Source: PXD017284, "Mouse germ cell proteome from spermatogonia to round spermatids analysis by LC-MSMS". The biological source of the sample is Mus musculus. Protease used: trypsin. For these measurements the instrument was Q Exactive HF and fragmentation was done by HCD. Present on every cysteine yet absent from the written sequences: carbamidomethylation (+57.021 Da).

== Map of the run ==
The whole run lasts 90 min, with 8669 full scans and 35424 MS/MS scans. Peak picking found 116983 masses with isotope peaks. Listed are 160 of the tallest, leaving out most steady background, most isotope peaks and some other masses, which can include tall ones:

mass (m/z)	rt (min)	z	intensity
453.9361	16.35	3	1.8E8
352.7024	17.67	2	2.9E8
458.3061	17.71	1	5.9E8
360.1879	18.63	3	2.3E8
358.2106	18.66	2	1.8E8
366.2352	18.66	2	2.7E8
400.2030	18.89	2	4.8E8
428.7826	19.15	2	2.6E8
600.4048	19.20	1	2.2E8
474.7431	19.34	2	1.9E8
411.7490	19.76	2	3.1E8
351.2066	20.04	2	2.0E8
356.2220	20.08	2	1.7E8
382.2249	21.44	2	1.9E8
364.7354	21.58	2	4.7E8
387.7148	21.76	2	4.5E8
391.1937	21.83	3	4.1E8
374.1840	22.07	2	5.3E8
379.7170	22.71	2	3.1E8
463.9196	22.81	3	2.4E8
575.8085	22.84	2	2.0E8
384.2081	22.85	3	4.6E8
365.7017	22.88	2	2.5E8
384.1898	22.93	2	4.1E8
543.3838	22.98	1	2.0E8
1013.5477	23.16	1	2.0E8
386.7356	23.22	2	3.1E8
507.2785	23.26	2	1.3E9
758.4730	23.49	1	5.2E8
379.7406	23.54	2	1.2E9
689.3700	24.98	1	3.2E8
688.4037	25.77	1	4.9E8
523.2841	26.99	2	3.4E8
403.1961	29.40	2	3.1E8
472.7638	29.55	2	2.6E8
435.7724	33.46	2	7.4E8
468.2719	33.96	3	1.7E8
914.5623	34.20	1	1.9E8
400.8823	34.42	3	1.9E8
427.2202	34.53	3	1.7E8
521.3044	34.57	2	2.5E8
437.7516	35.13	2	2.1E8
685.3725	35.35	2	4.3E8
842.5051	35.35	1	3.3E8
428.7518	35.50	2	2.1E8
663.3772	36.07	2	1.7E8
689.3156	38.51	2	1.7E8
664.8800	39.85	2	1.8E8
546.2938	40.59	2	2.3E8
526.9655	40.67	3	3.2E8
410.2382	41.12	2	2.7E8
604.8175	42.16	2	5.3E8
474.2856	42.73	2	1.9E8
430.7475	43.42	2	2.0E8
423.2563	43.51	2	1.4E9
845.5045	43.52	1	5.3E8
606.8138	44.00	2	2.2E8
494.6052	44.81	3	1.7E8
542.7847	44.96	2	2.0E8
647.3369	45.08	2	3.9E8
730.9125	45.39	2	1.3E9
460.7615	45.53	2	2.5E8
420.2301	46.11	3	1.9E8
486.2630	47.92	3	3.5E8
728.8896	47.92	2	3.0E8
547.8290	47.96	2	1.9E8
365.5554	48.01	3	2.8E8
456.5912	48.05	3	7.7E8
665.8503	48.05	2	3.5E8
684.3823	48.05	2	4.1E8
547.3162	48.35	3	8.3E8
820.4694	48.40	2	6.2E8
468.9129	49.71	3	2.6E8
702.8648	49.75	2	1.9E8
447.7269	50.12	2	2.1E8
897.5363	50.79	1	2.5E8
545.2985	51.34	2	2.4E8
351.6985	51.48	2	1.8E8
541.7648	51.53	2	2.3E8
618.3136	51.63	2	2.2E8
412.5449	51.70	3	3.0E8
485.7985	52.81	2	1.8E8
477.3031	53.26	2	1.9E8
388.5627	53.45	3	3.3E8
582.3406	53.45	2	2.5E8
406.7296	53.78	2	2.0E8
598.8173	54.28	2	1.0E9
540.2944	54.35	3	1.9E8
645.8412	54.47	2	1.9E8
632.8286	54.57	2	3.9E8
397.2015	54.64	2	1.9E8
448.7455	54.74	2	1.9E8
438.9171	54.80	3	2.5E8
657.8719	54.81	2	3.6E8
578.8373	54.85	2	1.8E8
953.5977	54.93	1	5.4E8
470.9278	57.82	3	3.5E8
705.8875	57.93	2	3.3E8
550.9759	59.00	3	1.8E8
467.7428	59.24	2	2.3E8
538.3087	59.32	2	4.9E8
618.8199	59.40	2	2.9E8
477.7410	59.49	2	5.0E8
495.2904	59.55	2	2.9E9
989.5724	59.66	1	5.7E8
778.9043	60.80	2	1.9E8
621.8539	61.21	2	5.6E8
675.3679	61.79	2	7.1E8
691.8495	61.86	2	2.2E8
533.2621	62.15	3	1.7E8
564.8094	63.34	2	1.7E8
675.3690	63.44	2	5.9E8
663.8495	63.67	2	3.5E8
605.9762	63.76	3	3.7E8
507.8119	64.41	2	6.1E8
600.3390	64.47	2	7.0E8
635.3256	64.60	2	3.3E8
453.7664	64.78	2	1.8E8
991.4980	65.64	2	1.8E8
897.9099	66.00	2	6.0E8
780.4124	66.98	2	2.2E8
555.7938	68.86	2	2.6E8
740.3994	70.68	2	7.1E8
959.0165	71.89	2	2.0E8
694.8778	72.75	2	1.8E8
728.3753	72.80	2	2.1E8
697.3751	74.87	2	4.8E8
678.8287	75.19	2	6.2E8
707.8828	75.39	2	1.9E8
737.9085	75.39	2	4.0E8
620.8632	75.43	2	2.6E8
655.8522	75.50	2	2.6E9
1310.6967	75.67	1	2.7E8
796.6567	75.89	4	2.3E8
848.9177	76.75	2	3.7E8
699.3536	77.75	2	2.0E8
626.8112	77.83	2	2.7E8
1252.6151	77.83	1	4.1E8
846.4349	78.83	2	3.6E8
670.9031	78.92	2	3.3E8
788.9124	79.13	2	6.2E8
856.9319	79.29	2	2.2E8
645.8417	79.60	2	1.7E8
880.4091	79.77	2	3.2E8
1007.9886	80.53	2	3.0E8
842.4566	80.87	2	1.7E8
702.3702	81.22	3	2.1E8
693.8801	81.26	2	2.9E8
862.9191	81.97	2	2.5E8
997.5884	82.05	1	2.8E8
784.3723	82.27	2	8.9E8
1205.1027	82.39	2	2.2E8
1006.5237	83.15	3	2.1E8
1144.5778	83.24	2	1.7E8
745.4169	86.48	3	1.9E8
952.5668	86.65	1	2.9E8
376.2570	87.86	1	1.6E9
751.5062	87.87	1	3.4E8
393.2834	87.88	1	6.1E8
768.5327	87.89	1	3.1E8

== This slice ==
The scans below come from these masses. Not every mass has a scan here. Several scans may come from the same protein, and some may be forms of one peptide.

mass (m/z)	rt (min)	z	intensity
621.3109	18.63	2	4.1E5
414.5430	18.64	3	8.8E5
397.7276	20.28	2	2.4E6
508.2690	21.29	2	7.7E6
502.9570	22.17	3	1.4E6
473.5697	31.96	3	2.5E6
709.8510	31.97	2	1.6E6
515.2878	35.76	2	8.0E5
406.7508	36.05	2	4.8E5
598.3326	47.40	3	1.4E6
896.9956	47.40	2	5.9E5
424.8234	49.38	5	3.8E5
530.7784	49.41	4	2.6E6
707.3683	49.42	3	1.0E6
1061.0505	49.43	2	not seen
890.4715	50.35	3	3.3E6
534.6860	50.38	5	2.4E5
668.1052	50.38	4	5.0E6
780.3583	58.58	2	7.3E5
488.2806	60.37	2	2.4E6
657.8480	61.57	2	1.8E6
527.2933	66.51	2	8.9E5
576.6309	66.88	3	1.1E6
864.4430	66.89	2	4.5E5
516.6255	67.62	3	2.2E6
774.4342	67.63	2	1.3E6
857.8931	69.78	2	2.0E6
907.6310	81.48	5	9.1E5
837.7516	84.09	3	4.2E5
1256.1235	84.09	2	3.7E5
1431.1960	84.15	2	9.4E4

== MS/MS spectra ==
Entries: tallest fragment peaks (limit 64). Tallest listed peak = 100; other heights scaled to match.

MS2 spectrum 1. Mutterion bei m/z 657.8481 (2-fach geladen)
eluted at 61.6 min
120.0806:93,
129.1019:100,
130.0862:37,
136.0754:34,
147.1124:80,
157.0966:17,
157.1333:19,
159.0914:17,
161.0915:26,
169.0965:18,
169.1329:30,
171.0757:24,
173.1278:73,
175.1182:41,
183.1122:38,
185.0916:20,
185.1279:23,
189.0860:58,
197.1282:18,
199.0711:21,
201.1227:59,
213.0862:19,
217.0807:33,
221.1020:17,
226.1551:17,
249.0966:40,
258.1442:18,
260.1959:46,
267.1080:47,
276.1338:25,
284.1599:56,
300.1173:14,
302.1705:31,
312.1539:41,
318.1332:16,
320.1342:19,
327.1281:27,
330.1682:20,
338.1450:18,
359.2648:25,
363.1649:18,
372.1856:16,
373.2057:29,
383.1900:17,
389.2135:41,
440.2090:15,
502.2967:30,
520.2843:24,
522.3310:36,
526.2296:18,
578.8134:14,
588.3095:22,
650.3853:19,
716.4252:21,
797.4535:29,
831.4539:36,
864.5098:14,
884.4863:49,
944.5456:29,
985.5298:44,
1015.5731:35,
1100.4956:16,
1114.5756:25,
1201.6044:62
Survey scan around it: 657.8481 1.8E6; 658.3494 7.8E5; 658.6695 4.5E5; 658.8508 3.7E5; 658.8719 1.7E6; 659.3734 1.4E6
Annotated peaks: 120.0806 imm F, 129.1019 y1-H2O, 130.0862 y1-NH3, 136.0754 imm Y, 147.1124 y1, 161.0915 internal TS-CO, 171.0757 internal TS-H2O, 173.1278 a2, 183.1122 b2-H2O, 189.0860 internal TS, 199.0711 internal SE-H2O, 201.1227 b2, 217.0807 internal SE, 260.1959 y2, 276.1338 internal FQ, 302.1705 a3, 312.1539 b3-H2O, 330.1682 b3, 359.2648 y3, 363.1649 internal SFQ, 522.3310 y4, 526.2296 internal SFQY, 650.3853 y5, 797.4535 y6, 884.4863 y7, 985.5298 y8, 1114.5756 y9, 1201.6044 y10
Putative IDs:
* ISETSFQYVLK (confidence 0.99)
Source protein: Zinc finger protein 518A (Znf518a, B2RRF6)

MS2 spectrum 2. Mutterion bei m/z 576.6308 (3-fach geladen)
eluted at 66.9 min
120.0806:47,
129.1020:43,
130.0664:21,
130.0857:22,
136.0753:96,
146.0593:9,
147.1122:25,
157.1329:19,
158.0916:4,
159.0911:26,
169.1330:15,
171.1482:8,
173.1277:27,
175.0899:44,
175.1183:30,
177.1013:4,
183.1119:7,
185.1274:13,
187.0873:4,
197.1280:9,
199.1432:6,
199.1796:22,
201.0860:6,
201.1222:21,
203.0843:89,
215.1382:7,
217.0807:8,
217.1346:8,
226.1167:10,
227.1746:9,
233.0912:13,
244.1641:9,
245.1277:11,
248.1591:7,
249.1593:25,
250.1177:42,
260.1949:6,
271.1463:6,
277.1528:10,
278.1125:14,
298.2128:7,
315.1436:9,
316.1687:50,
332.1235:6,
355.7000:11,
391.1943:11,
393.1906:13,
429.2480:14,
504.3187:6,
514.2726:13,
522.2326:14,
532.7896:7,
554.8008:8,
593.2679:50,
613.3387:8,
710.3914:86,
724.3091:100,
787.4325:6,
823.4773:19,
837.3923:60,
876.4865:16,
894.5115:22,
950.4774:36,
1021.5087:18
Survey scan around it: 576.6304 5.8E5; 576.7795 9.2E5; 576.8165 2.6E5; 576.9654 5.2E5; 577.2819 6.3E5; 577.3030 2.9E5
Annotated peaks: 136.0753 imm Y, 158.0916 y1-NH3, 159.0911 imm W, 175.1183 y1, 250.1177 a2, 278.1125 b2, 315.1436 internal GWA, 355.7000 y6^2+, 391.1943 b3, 514.2726 y4, 613.3387 y5, 710.3914 y6, 823.4773 y7, 894.5115 y8
Putative IDs:
* NYLAEGWALPVTHTR (confidence 0.99)
Source protein: Trafficking protein particle complex subunit 10 (Trappc10, Q3TLI0)
Probably mixed in: MALLMAEMSR (2+, m/z 576.78): 203.0843 b2, 316.1687 b3, 393.1906 y3, 429.2480 b4, 522.2326 y4, 593.2679 y5, 724.3091 y6, 837.3923 y7, 950.4774 y8, 1021.5087 y9

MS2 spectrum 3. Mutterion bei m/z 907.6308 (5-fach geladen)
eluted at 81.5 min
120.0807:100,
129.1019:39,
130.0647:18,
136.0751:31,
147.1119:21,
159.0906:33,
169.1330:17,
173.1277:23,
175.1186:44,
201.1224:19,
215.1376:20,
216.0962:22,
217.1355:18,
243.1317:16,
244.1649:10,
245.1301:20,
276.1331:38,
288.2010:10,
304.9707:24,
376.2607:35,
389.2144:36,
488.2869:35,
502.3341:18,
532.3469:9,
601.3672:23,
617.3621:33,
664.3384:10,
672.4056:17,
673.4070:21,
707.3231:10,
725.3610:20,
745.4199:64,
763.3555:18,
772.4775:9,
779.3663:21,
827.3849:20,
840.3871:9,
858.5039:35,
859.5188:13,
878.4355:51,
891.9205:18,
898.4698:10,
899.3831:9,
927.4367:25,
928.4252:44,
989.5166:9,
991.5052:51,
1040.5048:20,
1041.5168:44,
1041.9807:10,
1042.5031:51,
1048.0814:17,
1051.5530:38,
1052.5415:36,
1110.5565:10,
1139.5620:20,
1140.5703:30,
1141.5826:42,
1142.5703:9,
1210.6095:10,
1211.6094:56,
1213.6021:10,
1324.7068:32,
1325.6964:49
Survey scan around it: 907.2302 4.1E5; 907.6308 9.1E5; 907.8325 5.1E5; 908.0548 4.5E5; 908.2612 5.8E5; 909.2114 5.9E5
Annotated peaks: 120.0807 imm F, 159.0906 imm W, 175.1186 y1, 288.2010 y2, 502.3341 y4, 617.3621 y5, 745.4199 y6, 763.3555 b13^2+, 827.3849 b14^2+, 858.5039 y7, 1040.5048 y27^3+, 1041.9807 b17^2+, 1142.5703 y21-H2O^2+
Putative IDs:
* RPTAESCLSHSWLQQWDFGSLFHPEETSGSSQIQDLTLR as its M+3 isotope (confidence 0.85)
Source protein: Serine/threonine-protein kinase 17B (Stk17b, Q8BG48)

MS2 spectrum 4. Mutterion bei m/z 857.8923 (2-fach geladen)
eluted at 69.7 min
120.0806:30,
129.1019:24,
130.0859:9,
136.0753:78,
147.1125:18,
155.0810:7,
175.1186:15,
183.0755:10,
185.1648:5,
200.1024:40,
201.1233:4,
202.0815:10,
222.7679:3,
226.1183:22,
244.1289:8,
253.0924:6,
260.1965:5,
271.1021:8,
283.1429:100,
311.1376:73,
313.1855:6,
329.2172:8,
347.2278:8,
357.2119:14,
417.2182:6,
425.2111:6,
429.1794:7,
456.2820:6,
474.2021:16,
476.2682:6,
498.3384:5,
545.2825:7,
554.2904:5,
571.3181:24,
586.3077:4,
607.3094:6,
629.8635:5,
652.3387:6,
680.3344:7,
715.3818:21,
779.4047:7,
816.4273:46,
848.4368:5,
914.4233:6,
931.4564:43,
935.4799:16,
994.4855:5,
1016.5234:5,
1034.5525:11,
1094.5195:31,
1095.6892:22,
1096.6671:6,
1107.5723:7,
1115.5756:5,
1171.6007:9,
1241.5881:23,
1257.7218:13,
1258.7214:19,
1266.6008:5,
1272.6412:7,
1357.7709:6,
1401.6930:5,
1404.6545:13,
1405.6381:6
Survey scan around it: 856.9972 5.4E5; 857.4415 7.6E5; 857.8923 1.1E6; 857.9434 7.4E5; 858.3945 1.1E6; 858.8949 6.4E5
Annotated peaks: 120.0806 imm F, 136.0753 imm Y, 175.1186 y1, 283.1429 a2, 311.1376 b2, 417.2182 y3, 474.2021 b3, 545.2825 y4, 715.3818 y6, 816.4273 y7, 914.4233 y8-NH3, 931.4564 y8, 1094.5195 y9, 1241.5881 y10, 1404.6545 y11
Putative IDs:
* YFYFYN(deam)TGLQNQR (confidence 0.99)
Source protein: Prolyl endopeptidase (Prep, Q9QUR6)

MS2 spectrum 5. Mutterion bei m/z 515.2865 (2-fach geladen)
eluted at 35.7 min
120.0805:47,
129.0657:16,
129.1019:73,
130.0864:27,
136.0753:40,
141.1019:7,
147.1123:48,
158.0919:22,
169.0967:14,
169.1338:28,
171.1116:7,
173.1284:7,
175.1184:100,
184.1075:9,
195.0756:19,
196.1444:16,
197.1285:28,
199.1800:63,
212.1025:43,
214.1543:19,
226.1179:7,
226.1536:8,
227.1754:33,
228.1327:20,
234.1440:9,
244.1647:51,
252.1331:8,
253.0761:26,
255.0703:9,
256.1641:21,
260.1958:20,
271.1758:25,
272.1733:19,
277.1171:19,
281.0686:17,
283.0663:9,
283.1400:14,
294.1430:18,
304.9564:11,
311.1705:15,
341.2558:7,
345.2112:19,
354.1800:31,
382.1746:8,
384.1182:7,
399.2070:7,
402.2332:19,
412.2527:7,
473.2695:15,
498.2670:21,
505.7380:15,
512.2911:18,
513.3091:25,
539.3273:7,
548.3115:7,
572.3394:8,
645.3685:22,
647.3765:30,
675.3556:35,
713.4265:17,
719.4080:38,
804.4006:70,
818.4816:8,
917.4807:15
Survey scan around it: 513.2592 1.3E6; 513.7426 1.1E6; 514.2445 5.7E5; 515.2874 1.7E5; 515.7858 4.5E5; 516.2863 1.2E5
Annotated peaks: 120.0805 imm F, 129.1019 y1-H2O, 130.0864 y1-NH3, 147.1123 y1, 184.1075 a2, 195.0756 b2-NH3, 212.1025 b2, 226.1536 y2-H2O, 228.1327 y4-H2O^2+, 244.1647 y2, 294.1430 b3-NH3, 311.1705 b3, 345.2112 y3, 473.2695 y4, 572.3394 y5, 719.4080 y6, 818.4816 y7
Putative IDs:
* NPVFVQTPK (confidence 0.99)
Source protein: Zinc finger protein 518A (Znf518a, B2RRF6)
Probably mixed in: ILEYISHR (2+, m/z 515.79): 175.1184 y1, 227.1754 b2, 399.2070 y3, 512.2911 y4, 675.3556 y5, 804.4006 y6, 917.4807 y7

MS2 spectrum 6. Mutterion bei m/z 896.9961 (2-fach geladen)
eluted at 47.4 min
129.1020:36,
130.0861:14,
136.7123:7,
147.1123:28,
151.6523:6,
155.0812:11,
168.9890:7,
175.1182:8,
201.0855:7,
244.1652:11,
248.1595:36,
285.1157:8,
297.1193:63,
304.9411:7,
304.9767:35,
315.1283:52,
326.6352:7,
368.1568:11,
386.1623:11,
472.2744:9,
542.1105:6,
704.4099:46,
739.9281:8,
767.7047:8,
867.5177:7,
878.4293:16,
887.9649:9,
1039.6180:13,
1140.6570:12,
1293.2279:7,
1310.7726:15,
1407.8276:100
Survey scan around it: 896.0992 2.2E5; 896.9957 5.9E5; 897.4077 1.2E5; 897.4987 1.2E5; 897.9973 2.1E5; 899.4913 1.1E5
Annotated peaks: 129.1020 y1-H2O, 130.0861 y1-NH3, 147.1123 y1, 155.0812 internal PG, 201.0855 b2, 248.1595 y2, 297.1193 b3-H2O, 315.1283 b3, 368.1568 b4-H2O, 386.1623 b4, 704.4099 y14^2+, 739.9281 y15^2+, 1039.6180 y10, 1140.6570 y11, 1310.7726 y13, 1407.8276 y14
Putative IDs:
* EANAPGLTSGPRPLALTK (confidence 0.90)
Source protein: Formylglycine-generating enzyme (Sumf1, Q8R0F3)

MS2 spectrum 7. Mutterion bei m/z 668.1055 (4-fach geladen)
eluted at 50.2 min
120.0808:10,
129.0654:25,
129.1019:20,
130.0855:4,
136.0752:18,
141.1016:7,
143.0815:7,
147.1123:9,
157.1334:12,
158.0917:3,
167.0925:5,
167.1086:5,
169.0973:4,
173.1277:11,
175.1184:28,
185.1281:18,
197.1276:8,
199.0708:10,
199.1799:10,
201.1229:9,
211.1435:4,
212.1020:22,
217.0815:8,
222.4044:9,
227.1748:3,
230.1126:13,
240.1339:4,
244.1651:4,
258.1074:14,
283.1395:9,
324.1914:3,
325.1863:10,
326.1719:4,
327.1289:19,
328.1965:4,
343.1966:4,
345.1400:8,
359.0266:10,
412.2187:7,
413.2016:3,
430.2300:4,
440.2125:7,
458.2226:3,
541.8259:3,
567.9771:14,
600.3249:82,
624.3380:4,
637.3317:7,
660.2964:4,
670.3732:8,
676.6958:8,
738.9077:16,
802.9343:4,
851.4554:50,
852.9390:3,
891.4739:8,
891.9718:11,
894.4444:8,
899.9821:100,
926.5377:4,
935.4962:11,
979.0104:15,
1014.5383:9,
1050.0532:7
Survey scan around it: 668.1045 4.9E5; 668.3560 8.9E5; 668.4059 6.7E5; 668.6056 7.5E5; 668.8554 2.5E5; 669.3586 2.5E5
Annotated peaks: 129.0654 b2, 141.1016 internal AP-CO, 143.0815 internal AA, 157.1334 internal LA-CO, 158.0917 y1-NH3, 169.0973 internal AP, 173.1277 internal SI-CO, 175.1184 y1, 185.1281 internal LA, 199.0708 internal ES-H2O, 199.1799 internal IL-CO, 201.1229 internal SI, 217.0815 internal ES, 227.1748 internal IL, 230.1126 a3, 258.1074 b3, 325.1863 internal PGAV, 327.1289 b4-H2O, 343.1966 internal LAAS, 345.1400 b4, 430.2300 a5, 440.2125 b5-H2O, 458.2226 b5, 541.8259 y11^2+, 567.9771 y16^3+, 600.3249 y17^3+, 624.3380 b7-H2O, 670.3732 y13^2+, 676.6958 y20^3+, 738.9077 y14^2+, 802.9343 y15^2+, 851.4554 y16^2+, 891.4739 y17-NH3^2+, 891.9718 y17-NH3^2+ isotope, 899.9821 y17^2+, 926.5377 y10, 935.4962 y18^2+, 979.0104 y19^2+, 1014.5383 y20^2+, 1050.0532 y21^2+
Putative IDs:
* GAESILAASAPPQHQERPGAVAIGSVR (confidence 0.99)
Source protein: Ataxin-2-like protein (Atxn2l, Q7TQH0)

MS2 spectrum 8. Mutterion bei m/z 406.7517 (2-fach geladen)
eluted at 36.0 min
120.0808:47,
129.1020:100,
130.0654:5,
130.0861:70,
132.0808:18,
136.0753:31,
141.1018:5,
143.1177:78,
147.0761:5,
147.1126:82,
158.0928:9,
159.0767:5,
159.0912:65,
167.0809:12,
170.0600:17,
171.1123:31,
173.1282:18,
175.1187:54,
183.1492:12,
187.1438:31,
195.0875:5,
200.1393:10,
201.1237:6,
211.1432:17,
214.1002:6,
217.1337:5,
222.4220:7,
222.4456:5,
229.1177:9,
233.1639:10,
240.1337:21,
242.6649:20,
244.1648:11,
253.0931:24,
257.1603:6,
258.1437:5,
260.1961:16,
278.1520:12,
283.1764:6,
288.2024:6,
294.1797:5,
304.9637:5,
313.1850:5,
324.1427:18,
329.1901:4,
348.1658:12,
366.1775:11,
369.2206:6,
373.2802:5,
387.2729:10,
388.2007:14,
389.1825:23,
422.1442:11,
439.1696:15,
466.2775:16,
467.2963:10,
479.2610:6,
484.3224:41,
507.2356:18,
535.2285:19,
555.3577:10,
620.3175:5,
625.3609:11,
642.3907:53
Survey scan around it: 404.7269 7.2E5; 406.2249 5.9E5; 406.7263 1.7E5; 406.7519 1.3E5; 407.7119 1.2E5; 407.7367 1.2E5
Annotated peaks: 158.0928 y1-NH3, 175.1187 y1, 240.1337 b2-H2O, 258.1437 b2, 288.2024 y2, 555.3577 y5
Putative IDs:
* KEPIGLR (confidence 0.85)
Source protein: 480-kDa ankyrinG (Ank3, W6PPR4)

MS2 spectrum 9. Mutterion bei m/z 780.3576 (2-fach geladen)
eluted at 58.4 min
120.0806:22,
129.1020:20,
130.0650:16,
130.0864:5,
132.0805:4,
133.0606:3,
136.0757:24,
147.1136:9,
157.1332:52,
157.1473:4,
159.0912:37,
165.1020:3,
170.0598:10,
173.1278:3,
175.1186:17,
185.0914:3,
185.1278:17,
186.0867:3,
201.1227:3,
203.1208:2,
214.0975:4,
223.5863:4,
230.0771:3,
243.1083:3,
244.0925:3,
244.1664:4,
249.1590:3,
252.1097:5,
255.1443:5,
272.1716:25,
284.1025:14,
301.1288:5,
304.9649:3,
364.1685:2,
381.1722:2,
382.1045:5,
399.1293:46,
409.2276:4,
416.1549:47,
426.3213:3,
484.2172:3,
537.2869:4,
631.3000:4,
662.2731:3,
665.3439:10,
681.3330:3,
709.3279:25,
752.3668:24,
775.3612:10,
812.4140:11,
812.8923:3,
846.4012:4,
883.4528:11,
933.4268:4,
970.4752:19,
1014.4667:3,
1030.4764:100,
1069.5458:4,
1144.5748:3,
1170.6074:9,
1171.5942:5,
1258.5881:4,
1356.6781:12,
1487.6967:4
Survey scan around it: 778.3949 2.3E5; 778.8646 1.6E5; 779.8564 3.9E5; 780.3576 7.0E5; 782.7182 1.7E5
Annotated peaks: 159.0912 imm W, 175.1186 y1, 185.0914 internal PS, 230.0771 internal ND, 255.1443 y2-NH3, 272.1716 y2, 284.1025 b2-NH3, 301.1288 b2, 399.1293 b3-NH3, 416.1549 b3, 631.3000 y5, 775.3612 y7, 846.4012 y8, 933.4268 y9, 1030.4764 y10, 1258.5881 y12
Putative IDs:
* WNDIPSAGSPMMPR as its M+1 isotope (confidence 0.99)
Source protein: Zinc finger protein 518A (Znf518a, B2RRF6)

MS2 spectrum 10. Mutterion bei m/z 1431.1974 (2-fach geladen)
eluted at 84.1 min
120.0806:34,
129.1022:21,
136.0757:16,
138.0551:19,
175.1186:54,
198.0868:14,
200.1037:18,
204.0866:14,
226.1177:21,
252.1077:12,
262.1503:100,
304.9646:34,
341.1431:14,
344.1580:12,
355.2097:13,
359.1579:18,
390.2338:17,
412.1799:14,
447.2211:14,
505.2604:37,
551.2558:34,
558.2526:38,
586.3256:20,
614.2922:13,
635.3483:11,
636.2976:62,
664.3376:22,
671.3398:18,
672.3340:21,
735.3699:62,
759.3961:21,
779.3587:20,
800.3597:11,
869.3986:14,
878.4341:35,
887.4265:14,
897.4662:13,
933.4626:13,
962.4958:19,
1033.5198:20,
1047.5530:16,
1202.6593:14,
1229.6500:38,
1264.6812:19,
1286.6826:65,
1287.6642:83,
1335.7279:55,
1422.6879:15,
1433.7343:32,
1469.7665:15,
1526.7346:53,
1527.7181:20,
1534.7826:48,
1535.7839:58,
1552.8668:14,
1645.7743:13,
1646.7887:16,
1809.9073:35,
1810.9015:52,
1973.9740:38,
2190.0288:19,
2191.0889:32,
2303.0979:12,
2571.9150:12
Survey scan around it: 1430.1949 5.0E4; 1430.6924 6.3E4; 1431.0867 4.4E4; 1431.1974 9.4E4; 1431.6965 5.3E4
Annotated peaks: 120.0806 imm F, 129.1022 y1-H2O, 136.0757 imm Y, 341.1431 b4-H2O, 344.1580 internal GSAQ, 359.1579 b4, 390.2338 y3, 412.1799 b5-H2O, 505.2604 y4, 558.2526 b6, 636.2976 y5, 671.3398 b7, 735.3699 y6, 759.3961 y14-NH3^2+, 869.3986 b9-H2O, 887.4265 b9, 962.4958 y8, 1033.5198 y9, 1229.6500 y11, 1286.6826 y12, 1433.7343 y13, 1534.7826 y14, 1535.7839 y14 isotope, 1809.9073 y16, 1810.9015 y16 isotope
Putative IDs:
* DVGSAQLSEYFQTFGPVANIVMDKDK as its M+2 isotope (confidence 0.55)
* DVGSAQLSEYFQ(deam)TFGPVANIVMDKDK as its M+1 isotope (confidence 0.40)
Either deamidation, or the instrument picked a heavier isotope.
Source protein: Speckle targeted PIP5K1A-regulated poly(A) polymerase (Tut1, Q8R3F9)

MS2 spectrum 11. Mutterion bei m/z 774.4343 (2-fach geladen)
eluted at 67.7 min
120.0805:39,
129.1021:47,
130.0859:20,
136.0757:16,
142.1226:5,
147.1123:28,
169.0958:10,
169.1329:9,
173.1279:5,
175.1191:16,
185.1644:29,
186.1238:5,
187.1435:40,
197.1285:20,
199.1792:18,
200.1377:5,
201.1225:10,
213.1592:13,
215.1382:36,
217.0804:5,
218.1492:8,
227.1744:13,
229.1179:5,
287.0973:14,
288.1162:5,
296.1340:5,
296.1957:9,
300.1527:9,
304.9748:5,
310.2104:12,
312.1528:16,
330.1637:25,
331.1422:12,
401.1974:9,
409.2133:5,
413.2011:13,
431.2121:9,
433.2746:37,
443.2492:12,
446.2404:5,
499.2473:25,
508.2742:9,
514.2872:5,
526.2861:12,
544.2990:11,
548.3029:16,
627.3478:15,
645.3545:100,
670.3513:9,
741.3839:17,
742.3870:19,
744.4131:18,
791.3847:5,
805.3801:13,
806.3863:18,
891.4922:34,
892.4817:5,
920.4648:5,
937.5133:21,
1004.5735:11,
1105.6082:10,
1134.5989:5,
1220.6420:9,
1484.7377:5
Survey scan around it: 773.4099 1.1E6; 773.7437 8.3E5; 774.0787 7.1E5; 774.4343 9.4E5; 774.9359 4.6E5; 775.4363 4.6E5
Annotated peaks: 120.0805 imm F, 129.1021 y1-H2O, 130.0859 y1-NH3, 147.1123 y1, 186.1238 internal GK, 187.1435 a2, 197.1285 b2-H2O, 201.1225 internal LD-CO, 215.1382 b2, 217.0804 internal DT, 229.1179 internal LD, 310.2104 b3-H2O, 312.1528 internal VPN(deam), 330.1637 internal TLD, 413.2011 internal VPN(deam)T, 431.2121 internal TLDT, 433.2746 y4, 443.2492 b4, 499.2473 internal PN(deam)TGK, 526.2861 b5-H2O, 544.2990 b5, 548.3029 y5, 627.3478 y6-H2O, 645.3545 y6, 744.4131 y7, 891.4922 y8, 1004.5735 y9, 1105.6082 y10, 1220.6420 y11
Putative IDs:
* LTLDTIFVPN(deam)TGKK (confidence 0.99)
Source protein: Non-selective voltage-gated ion channel VDAC3 (Vdac3, Q60931)

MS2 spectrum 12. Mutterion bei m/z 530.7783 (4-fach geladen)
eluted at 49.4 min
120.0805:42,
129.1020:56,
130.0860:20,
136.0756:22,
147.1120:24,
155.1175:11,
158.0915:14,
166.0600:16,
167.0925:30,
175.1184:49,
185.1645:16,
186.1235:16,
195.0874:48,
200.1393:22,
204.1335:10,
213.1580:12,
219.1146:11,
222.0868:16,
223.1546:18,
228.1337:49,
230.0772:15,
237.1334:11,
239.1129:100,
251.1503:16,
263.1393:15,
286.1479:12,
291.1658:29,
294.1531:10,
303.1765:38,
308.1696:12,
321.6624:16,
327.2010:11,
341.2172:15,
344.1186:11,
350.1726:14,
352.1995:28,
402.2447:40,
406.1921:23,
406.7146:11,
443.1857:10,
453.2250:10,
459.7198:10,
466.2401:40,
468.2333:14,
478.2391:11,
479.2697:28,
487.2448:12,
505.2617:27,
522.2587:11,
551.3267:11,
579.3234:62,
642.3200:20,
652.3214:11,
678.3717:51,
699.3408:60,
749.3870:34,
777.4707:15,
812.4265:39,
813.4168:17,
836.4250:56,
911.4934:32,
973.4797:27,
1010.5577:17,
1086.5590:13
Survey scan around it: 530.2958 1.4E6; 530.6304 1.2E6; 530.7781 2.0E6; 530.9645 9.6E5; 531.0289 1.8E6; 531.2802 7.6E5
Annotated peaks: 120.0805 imm F, 158.0915 y1-NH3, 175.1184 y1, 228.1337 internal VGA, 286.1479 y3-NH3, 303.1765 y3, 327.2010 internal NVL, 344.1186 internal NDN, 402.2447 y4, 443.1857 internal NDNV, 459.7198 b8-NH3^2+, 468.2333 b8^2+, 478.2391 y9-H2O^2+, 479.2697 b4, 487.2448 y9^2+, 699.3408 y13-NH3^2+, 749.3870 y7, 836.4250 y8, 973.4797 y9, 1086.5590 y10
Putative IDs:
* KNVHINDNVLHSAFEVGAR (confidence 0.99)
Source protein: GDP-L-fucose synthase (Gfus, P23591)

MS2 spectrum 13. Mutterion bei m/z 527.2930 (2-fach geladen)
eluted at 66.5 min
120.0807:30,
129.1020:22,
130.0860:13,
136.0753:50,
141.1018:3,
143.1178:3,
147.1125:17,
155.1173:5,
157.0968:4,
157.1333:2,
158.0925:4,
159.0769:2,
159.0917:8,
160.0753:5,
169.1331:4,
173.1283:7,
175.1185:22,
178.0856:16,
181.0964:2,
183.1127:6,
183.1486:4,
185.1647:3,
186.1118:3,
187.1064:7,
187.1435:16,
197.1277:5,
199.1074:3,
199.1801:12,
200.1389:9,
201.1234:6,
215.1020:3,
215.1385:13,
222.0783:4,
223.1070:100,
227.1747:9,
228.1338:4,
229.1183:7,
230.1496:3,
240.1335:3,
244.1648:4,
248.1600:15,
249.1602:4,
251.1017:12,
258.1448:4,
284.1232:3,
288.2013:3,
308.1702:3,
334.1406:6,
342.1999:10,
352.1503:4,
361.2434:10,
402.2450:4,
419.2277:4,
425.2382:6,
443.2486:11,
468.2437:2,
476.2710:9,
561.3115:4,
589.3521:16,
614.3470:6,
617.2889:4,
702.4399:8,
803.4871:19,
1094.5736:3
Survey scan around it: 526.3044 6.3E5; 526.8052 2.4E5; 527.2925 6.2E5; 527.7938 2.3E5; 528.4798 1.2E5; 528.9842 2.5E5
Annotated peaks: 129.1020 y1-H2O, 130.0860 y1-NH3, 136.0753 imm Y, 147.1125 y1, 187.1435 internal TL-CO, 197.1277 internal TL-H2O, 199.1801 internal LL-CO, 201.1234 internal LD-CO, 215.1385 internal TL, 223.1070 a2, 227.1747 internal LL, 229.1183 internal LD, 230.1496 y2-H2O, 248.1600 y2, 251.1017 b2, 334.1406 b3-H2O, 342.1999 internal LLD, 352.1503 b3, 361.2434 y3, 402.2450 y7^2+, 443.2486 internal TLLD, 476.2710 y4, 589.3521 y5, 702.4399 y6, 803.4871 y7
Putative IDs:
* SYTLLDLTK (confidence 0.99)
Source protein: Zinc finger protein 518A (Znf518a, B2RRF6)

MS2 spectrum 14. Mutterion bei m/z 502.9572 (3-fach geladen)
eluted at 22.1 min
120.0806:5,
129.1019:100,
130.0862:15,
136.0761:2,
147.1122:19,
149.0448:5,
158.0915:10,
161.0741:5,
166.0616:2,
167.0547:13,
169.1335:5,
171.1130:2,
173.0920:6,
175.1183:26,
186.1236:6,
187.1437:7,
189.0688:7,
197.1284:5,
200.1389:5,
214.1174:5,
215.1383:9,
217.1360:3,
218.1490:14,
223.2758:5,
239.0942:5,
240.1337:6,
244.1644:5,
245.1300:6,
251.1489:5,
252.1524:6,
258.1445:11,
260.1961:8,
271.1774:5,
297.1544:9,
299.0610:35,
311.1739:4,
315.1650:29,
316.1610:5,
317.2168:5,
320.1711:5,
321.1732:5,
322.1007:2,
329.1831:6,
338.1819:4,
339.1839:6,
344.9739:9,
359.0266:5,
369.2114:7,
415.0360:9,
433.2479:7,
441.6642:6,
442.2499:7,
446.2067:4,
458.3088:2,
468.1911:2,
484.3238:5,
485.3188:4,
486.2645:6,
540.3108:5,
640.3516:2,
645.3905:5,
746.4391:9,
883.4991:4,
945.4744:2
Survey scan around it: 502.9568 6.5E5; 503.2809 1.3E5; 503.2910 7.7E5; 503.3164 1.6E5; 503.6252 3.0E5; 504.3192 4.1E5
Annotated peaks: 129.1019 y1-H2O, 130.0862 y1-NH3, 147.1122 y1, 200.1389 y2-H2O, 218.1490 y2, 317.2168 y3, 433.2479 y9-H2O^2+, 442.2499 y9^2+, 540.3108 y11^2+, 640.3516 y13^2+, 645.3905 y7, 746.4391 y8, 883.4991 y9
Putative IDs:
* VKAEPVHTAASVVAK (confidence 0.99)
Source protein: Mitogen-activated protein kinase 7 (Mapk7, Q9WVS8)

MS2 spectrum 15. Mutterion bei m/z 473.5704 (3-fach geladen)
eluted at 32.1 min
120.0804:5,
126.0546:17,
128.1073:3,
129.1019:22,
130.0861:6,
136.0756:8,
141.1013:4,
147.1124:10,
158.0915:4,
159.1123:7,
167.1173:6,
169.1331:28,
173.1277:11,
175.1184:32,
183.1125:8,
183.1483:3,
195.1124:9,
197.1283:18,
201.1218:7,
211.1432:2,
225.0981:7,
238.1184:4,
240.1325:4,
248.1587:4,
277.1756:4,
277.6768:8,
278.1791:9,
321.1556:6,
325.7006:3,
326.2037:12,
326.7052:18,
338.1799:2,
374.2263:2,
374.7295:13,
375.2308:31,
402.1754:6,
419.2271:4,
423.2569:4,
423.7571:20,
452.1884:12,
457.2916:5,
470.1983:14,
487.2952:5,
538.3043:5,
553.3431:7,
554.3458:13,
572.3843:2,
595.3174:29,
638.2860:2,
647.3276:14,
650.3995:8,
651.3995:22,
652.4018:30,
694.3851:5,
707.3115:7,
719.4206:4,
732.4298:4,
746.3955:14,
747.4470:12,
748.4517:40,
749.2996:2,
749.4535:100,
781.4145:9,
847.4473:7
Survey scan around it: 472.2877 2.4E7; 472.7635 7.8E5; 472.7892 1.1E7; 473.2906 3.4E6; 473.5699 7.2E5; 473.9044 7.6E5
Annotated peaks: 136.0756 imm Y, 158.0915 y1-NH3, 175.1184 y1, 225.0981 b2, 321.1556 y2-NH3, 338.1799 y2, 452.1884 b5-H2O, 470.1983 b5, 595.3174 y5, 638.2860 b7, 694.3851 y6, 707.3115 b8-H2O, 781.4145 y7
Putative IDs:
* HSSGTPASVGSLYR (confidence 0.99)
Source protein: Chromobox protein homolog 8 (Cbx8, Q9QXV1)

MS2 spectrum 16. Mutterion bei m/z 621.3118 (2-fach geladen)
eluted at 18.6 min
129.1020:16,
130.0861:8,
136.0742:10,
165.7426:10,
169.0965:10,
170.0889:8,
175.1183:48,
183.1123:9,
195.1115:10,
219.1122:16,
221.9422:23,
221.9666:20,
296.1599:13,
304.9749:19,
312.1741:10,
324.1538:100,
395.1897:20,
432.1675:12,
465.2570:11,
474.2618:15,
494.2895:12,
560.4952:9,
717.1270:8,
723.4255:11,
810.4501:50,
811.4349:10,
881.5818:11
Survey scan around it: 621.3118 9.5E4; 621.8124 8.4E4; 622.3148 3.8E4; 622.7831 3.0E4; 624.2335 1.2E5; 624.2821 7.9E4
Annotated peaks: 136.0742 imm Y, 175.1183 y1, 312.1741 y2, 432.1675 b3, 465.2570 y8-H2O^2+, 474.2618 y8^2+, 723.4255 y6, 810.4501 y7
Putative IDs:
* YMHSAQVIHR (confidence 0.99)
Source protein: Mitogen-activated protein kinase 7 (Mapk7, Q9WVS8)

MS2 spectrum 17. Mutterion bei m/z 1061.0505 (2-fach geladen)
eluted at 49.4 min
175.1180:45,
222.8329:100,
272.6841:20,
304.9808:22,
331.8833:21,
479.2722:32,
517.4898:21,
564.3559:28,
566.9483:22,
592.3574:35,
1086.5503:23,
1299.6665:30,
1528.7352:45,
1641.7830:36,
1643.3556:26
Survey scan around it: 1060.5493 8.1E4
Annotated peaks: 175.1180 y1, 479.2722 b4, 564.3559 a5, 592.3574 b5, 1086.5503 y10, 1299.6665 y12, 1528.7352 y14
Putative IDs:
* KNVHINDNVLHSAFEVGAR as its M+1 isotope (confidence 0.90)
Source protein: GDP-L-fucose synthase (Gfus, P23591)

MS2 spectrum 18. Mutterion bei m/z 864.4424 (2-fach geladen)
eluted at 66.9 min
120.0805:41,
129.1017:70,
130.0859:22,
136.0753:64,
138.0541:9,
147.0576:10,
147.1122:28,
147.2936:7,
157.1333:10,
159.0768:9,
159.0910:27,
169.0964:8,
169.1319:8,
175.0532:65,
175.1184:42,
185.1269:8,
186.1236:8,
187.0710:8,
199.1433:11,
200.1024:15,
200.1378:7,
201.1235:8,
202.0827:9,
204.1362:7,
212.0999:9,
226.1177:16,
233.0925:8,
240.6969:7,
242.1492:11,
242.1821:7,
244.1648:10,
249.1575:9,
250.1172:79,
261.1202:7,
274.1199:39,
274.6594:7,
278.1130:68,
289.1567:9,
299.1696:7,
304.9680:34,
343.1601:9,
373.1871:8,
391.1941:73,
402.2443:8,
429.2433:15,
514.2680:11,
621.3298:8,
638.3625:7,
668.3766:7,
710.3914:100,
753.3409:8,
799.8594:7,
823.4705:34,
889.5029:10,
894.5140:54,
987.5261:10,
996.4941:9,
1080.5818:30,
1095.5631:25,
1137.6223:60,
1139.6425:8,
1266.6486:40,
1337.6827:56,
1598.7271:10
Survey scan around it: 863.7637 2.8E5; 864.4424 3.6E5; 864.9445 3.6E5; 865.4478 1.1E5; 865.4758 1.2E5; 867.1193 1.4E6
The same neutral mass as scan 2, in a different charge state and at about the same time. The peaks in common include scan 2's b2, b3, y1, y4, y6, y7 and y8.
Annotated peaks: 136.0753 imm Y, 157.1333 internal LA-CO, 159.0768 internal EG-CO, 159.0910 imm W, 175.1184 y1, 185.1269 internal LA, 187.0710 internal EG, 201.1235 internal VT, 250.1172 a2, 278.1130 b2, 373.1871 b3-H2O, 391.1941 b3, 514.2680 y4, 710.3914 y6, 823.4705 y7, 894.5140 y8, 1080.5818 y9, 1137.6223 y10, 1266.6486 y11, 1337.6827 y12
Putative IDs:
* NYLAEGWALPVTHTR (confidence 0.99)
Source protein: Trafficking protein particle complex subunit 10 (Trappc10, Q3TLI0)

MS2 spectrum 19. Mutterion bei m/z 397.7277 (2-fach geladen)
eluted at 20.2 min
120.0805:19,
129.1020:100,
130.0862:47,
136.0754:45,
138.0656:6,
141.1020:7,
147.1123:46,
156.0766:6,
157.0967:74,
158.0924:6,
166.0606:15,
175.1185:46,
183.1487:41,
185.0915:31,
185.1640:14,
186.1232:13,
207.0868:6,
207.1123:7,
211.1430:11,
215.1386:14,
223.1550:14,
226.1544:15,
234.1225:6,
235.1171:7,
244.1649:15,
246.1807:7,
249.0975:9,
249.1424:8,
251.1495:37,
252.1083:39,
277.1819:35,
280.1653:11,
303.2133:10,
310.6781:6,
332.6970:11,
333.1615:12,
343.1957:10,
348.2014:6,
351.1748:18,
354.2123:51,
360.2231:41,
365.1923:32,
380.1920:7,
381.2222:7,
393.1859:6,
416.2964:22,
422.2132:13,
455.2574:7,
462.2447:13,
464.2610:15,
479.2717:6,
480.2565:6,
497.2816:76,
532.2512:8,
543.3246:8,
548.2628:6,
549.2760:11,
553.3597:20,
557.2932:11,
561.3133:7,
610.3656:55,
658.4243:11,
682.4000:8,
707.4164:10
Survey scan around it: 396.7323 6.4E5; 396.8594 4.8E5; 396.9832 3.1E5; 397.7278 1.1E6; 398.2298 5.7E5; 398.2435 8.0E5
Annotated peaks: 129.1020 y1-H2O, 130.0862 y1-NH3, 147.1123 y1, 157.0967 a2, 185.0915 b2, 246.1807 y2, 249.1424 y4^2+, 280.1653 b3-H2O, 343.1957 y3-NH3, 348.2014 internal PLH, 351.1748 internal HNV, 354.2123 y6^2+, 360.2231 y3, 365.1923 internal LHN, 462.2447 internal PLHN, 464.2610 internal LHNV, 479.2717 y4-H2O, 480.2565 y4-NH3, 497.2816 y4, 532.2512 b5-NH3, 549.2760 b5, 561.3133 internal PLHNV, 610.3656 y5, 707.4164 y6
Putative IDs:
* SPLHNVK (confidence 0.99)
Source protein: Prolyl endopeptidase (Prep, Q9QUR6)

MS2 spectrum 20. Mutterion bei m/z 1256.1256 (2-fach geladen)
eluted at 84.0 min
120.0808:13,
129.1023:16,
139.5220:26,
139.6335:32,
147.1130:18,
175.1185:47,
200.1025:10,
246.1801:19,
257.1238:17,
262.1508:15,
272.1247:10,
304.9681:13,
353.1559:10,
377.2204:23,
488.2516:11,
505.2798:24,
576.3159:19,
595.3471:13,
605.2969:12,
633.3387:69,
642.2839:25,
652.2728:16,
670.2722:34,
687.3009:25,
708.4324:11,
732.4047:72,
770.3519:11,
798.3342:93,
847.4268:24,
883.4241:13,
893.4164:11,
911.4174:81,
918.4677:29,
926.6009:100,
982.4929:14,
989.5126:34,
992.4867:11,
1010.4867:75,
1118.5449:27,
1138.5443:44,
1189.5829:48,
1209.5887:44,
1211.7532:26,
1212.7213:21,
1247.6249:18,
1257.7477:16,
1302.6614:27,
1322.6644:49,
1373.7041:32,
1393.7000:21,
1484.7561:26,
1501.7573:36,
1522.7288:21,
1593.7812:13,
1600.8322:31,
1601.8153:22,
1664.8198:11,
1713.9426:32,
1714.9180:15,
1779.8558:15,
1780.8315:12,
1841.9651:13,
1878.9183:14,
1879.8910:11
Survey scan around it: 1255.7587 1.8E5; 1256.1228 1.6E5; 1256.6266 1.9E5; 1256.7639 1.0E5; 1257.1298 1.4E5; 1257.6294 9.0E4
Annotated peaks: 129.1023 a2, 147.1130 y1, 200.1025 internal QA, 246.1801 y2, 257.1238 internal GAQ, 272.1247 b3, 353.1559 internal SHQ, 377.2204 y3, 488.2516 y4-NH3, 505.2798 y4, 576.3159 y5, 605.2969 b12^2+, 633.3387 y6, 642.2839 a7, 652.2728 b7-H2O, 670.2722 b7, 732.4047 y7, 798.3342 b8, 847.4268 y8, 883.4241 a9, 893.4164 b9-H2O, 911.4174 b9, 918.4677 y9, 982.4929 a10, 989.5126 y10, 992.4867 b10-H2O, 1010.4867 b10, 1118.5449 y11, 1138.5443 b11, 1189.5829 y12, 1209.5887 b12, 1247.6249 parent-NH3^2+, 1302.6614 y13, 1322.6644 b13, 1373.7041 y14, 1393.7000 b14, 1501.7573 y15, 1522.7288 b15, 1593.7812 b16, 1600.8322 y16, 1664.8198 b17, 1779.8558 b18, 1841.9651 y18, 1878.9183 b19
Putative IDs:
* GVDSSSHQLVQALAEAADVGAQMVK (confidence 0.99)
Source protein: Speckle targeted PIP5K1A-regulated poly(A) polymerase (Tut1, Q8R3F9)

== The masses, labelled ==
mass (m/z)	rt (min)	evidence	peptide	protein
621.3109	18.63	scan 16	YMHSAQVIHR	Mapk7
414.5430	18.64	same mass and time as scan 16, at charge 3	YMHSAQVIHR	Mapk7
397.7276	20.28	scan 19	SPLHNVK	Prep
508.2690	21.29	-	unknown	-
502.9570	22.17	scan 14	VKAEPVHTAASVVAK	Mapk7
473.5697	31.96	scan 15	HSSGTPASVGSLYR	Cbx8
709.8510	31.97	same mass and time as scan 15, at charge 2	HSSGTPASVGSLYR	Cbx8
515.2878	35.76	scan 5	NPVFVQTPK	Znf518a
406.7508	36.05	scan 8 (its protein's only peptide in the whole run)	KEPIGLR	Ank3 (rests on one peptide)
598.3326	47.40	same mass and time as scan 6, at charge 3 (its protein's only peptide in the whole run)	EANAPGLTSGPRPLALTK	Sumf1 (rests on one peptide)
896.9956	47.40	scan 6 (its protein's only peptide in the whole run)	EANAPGLTSGPRPLALTK	Sumf1 (rests on one peptide)
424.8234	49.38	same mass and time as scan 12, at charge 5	KNVHINDNVLHSAFEVGAR	Gfus
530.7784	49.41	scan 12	KNVHINDNVLHSAFEVGAR	Gfus
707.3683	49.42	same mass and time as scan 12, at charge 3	KNVHINDNVLHSAFEVGAR	Gfus
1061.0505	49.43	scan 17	KNVHINDNVLHSAFEVGAR as its M+1 isotope	Gfus
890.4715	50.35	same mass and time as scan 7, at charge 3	GAESILAASAPPQHQERPGAVAIGSVR	Atxn2l
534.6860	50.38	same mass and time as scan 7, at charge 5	GAESILAASAPPQHQERPGAVAIGSVR	Atxn2l
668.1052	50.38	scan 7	GAESILAASAPPQHQERPGAVAIGSVR	Atxn2l
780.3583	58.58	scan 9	WNDIPSAGSPMMPR as its M+1 isotope	Znf518a
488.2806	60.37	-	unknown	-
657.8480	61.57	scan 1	ISETSFQYVLK	Znf518a
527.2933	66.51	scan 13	SYTLLDLTK	Znf518a
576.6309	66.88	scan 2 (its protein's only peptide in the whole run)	NYLAEGWALPVTHTR	Trappc10 (rests on one peptide)
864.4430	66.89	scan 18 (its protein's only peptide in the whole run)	NYLAEGWALPVTHTR	Trappc10 (rests on one peptide)
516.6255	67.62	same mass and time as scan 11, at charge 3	LTLDTIFVPN(deam)TGKK	Vdac3
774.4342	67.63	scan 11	LTLDTIFVPN(deam)TGKK	Vdac3
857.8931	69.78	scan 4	YFYFYN(deam)TGLQNQR	Prep
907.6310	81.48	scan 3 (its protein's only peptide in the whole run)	RPTAESCLSHSWLQQWDFGSLFHPEETSGSSQIQDLTLR as its M+3 isotope	Stk17b (rests on one peptide)
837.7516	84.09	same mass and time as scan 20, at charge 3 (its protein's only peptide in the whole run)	GVDSSSHQLVQALAEAADVGAQMVK	Tut1 (rests on one peptide)
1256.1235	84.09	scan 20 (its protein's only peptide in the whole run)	GVDSSSHQLVQALAEAADVGAQMVK	Tut1 (rests on one peptide)
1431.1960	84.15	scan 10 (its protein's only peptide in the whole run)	DVGSAQLSEYFQTFGPVANIVMDKDK as its M+2 isotope (uncertain)	Tut1 (rests on one peptide)

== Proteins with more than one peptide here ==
- Scans 1, 5, 9 and 13: 4 peptides of Zinc finger protein 518A (Znf518a, B2RRF6). These scans cover residues 38-48, 189-197, 746-759 and 923-931 of its 1478 residues.
- Scans 4 and 19: 2 peptides of Prolyl endopeptidase (Prep, Q9QUR6). These scans cover residues 86-98 and 615-621 of its 710 residues.
- Scans 10 and 20: 2 peptides of Speckle targeted PIP5K1A-regulated poly(A) polymerase (Tut1, Q8R3F9). These scans cover residues 66-91 and 141-165 of its 869 residues.
- Scans 14 and 16: 2 peptides of Mitogen-activated protein kinase 7 (Mapk7, Q9WVS8). These scans cover residues 21-35 and 172-181 of its 806 residues.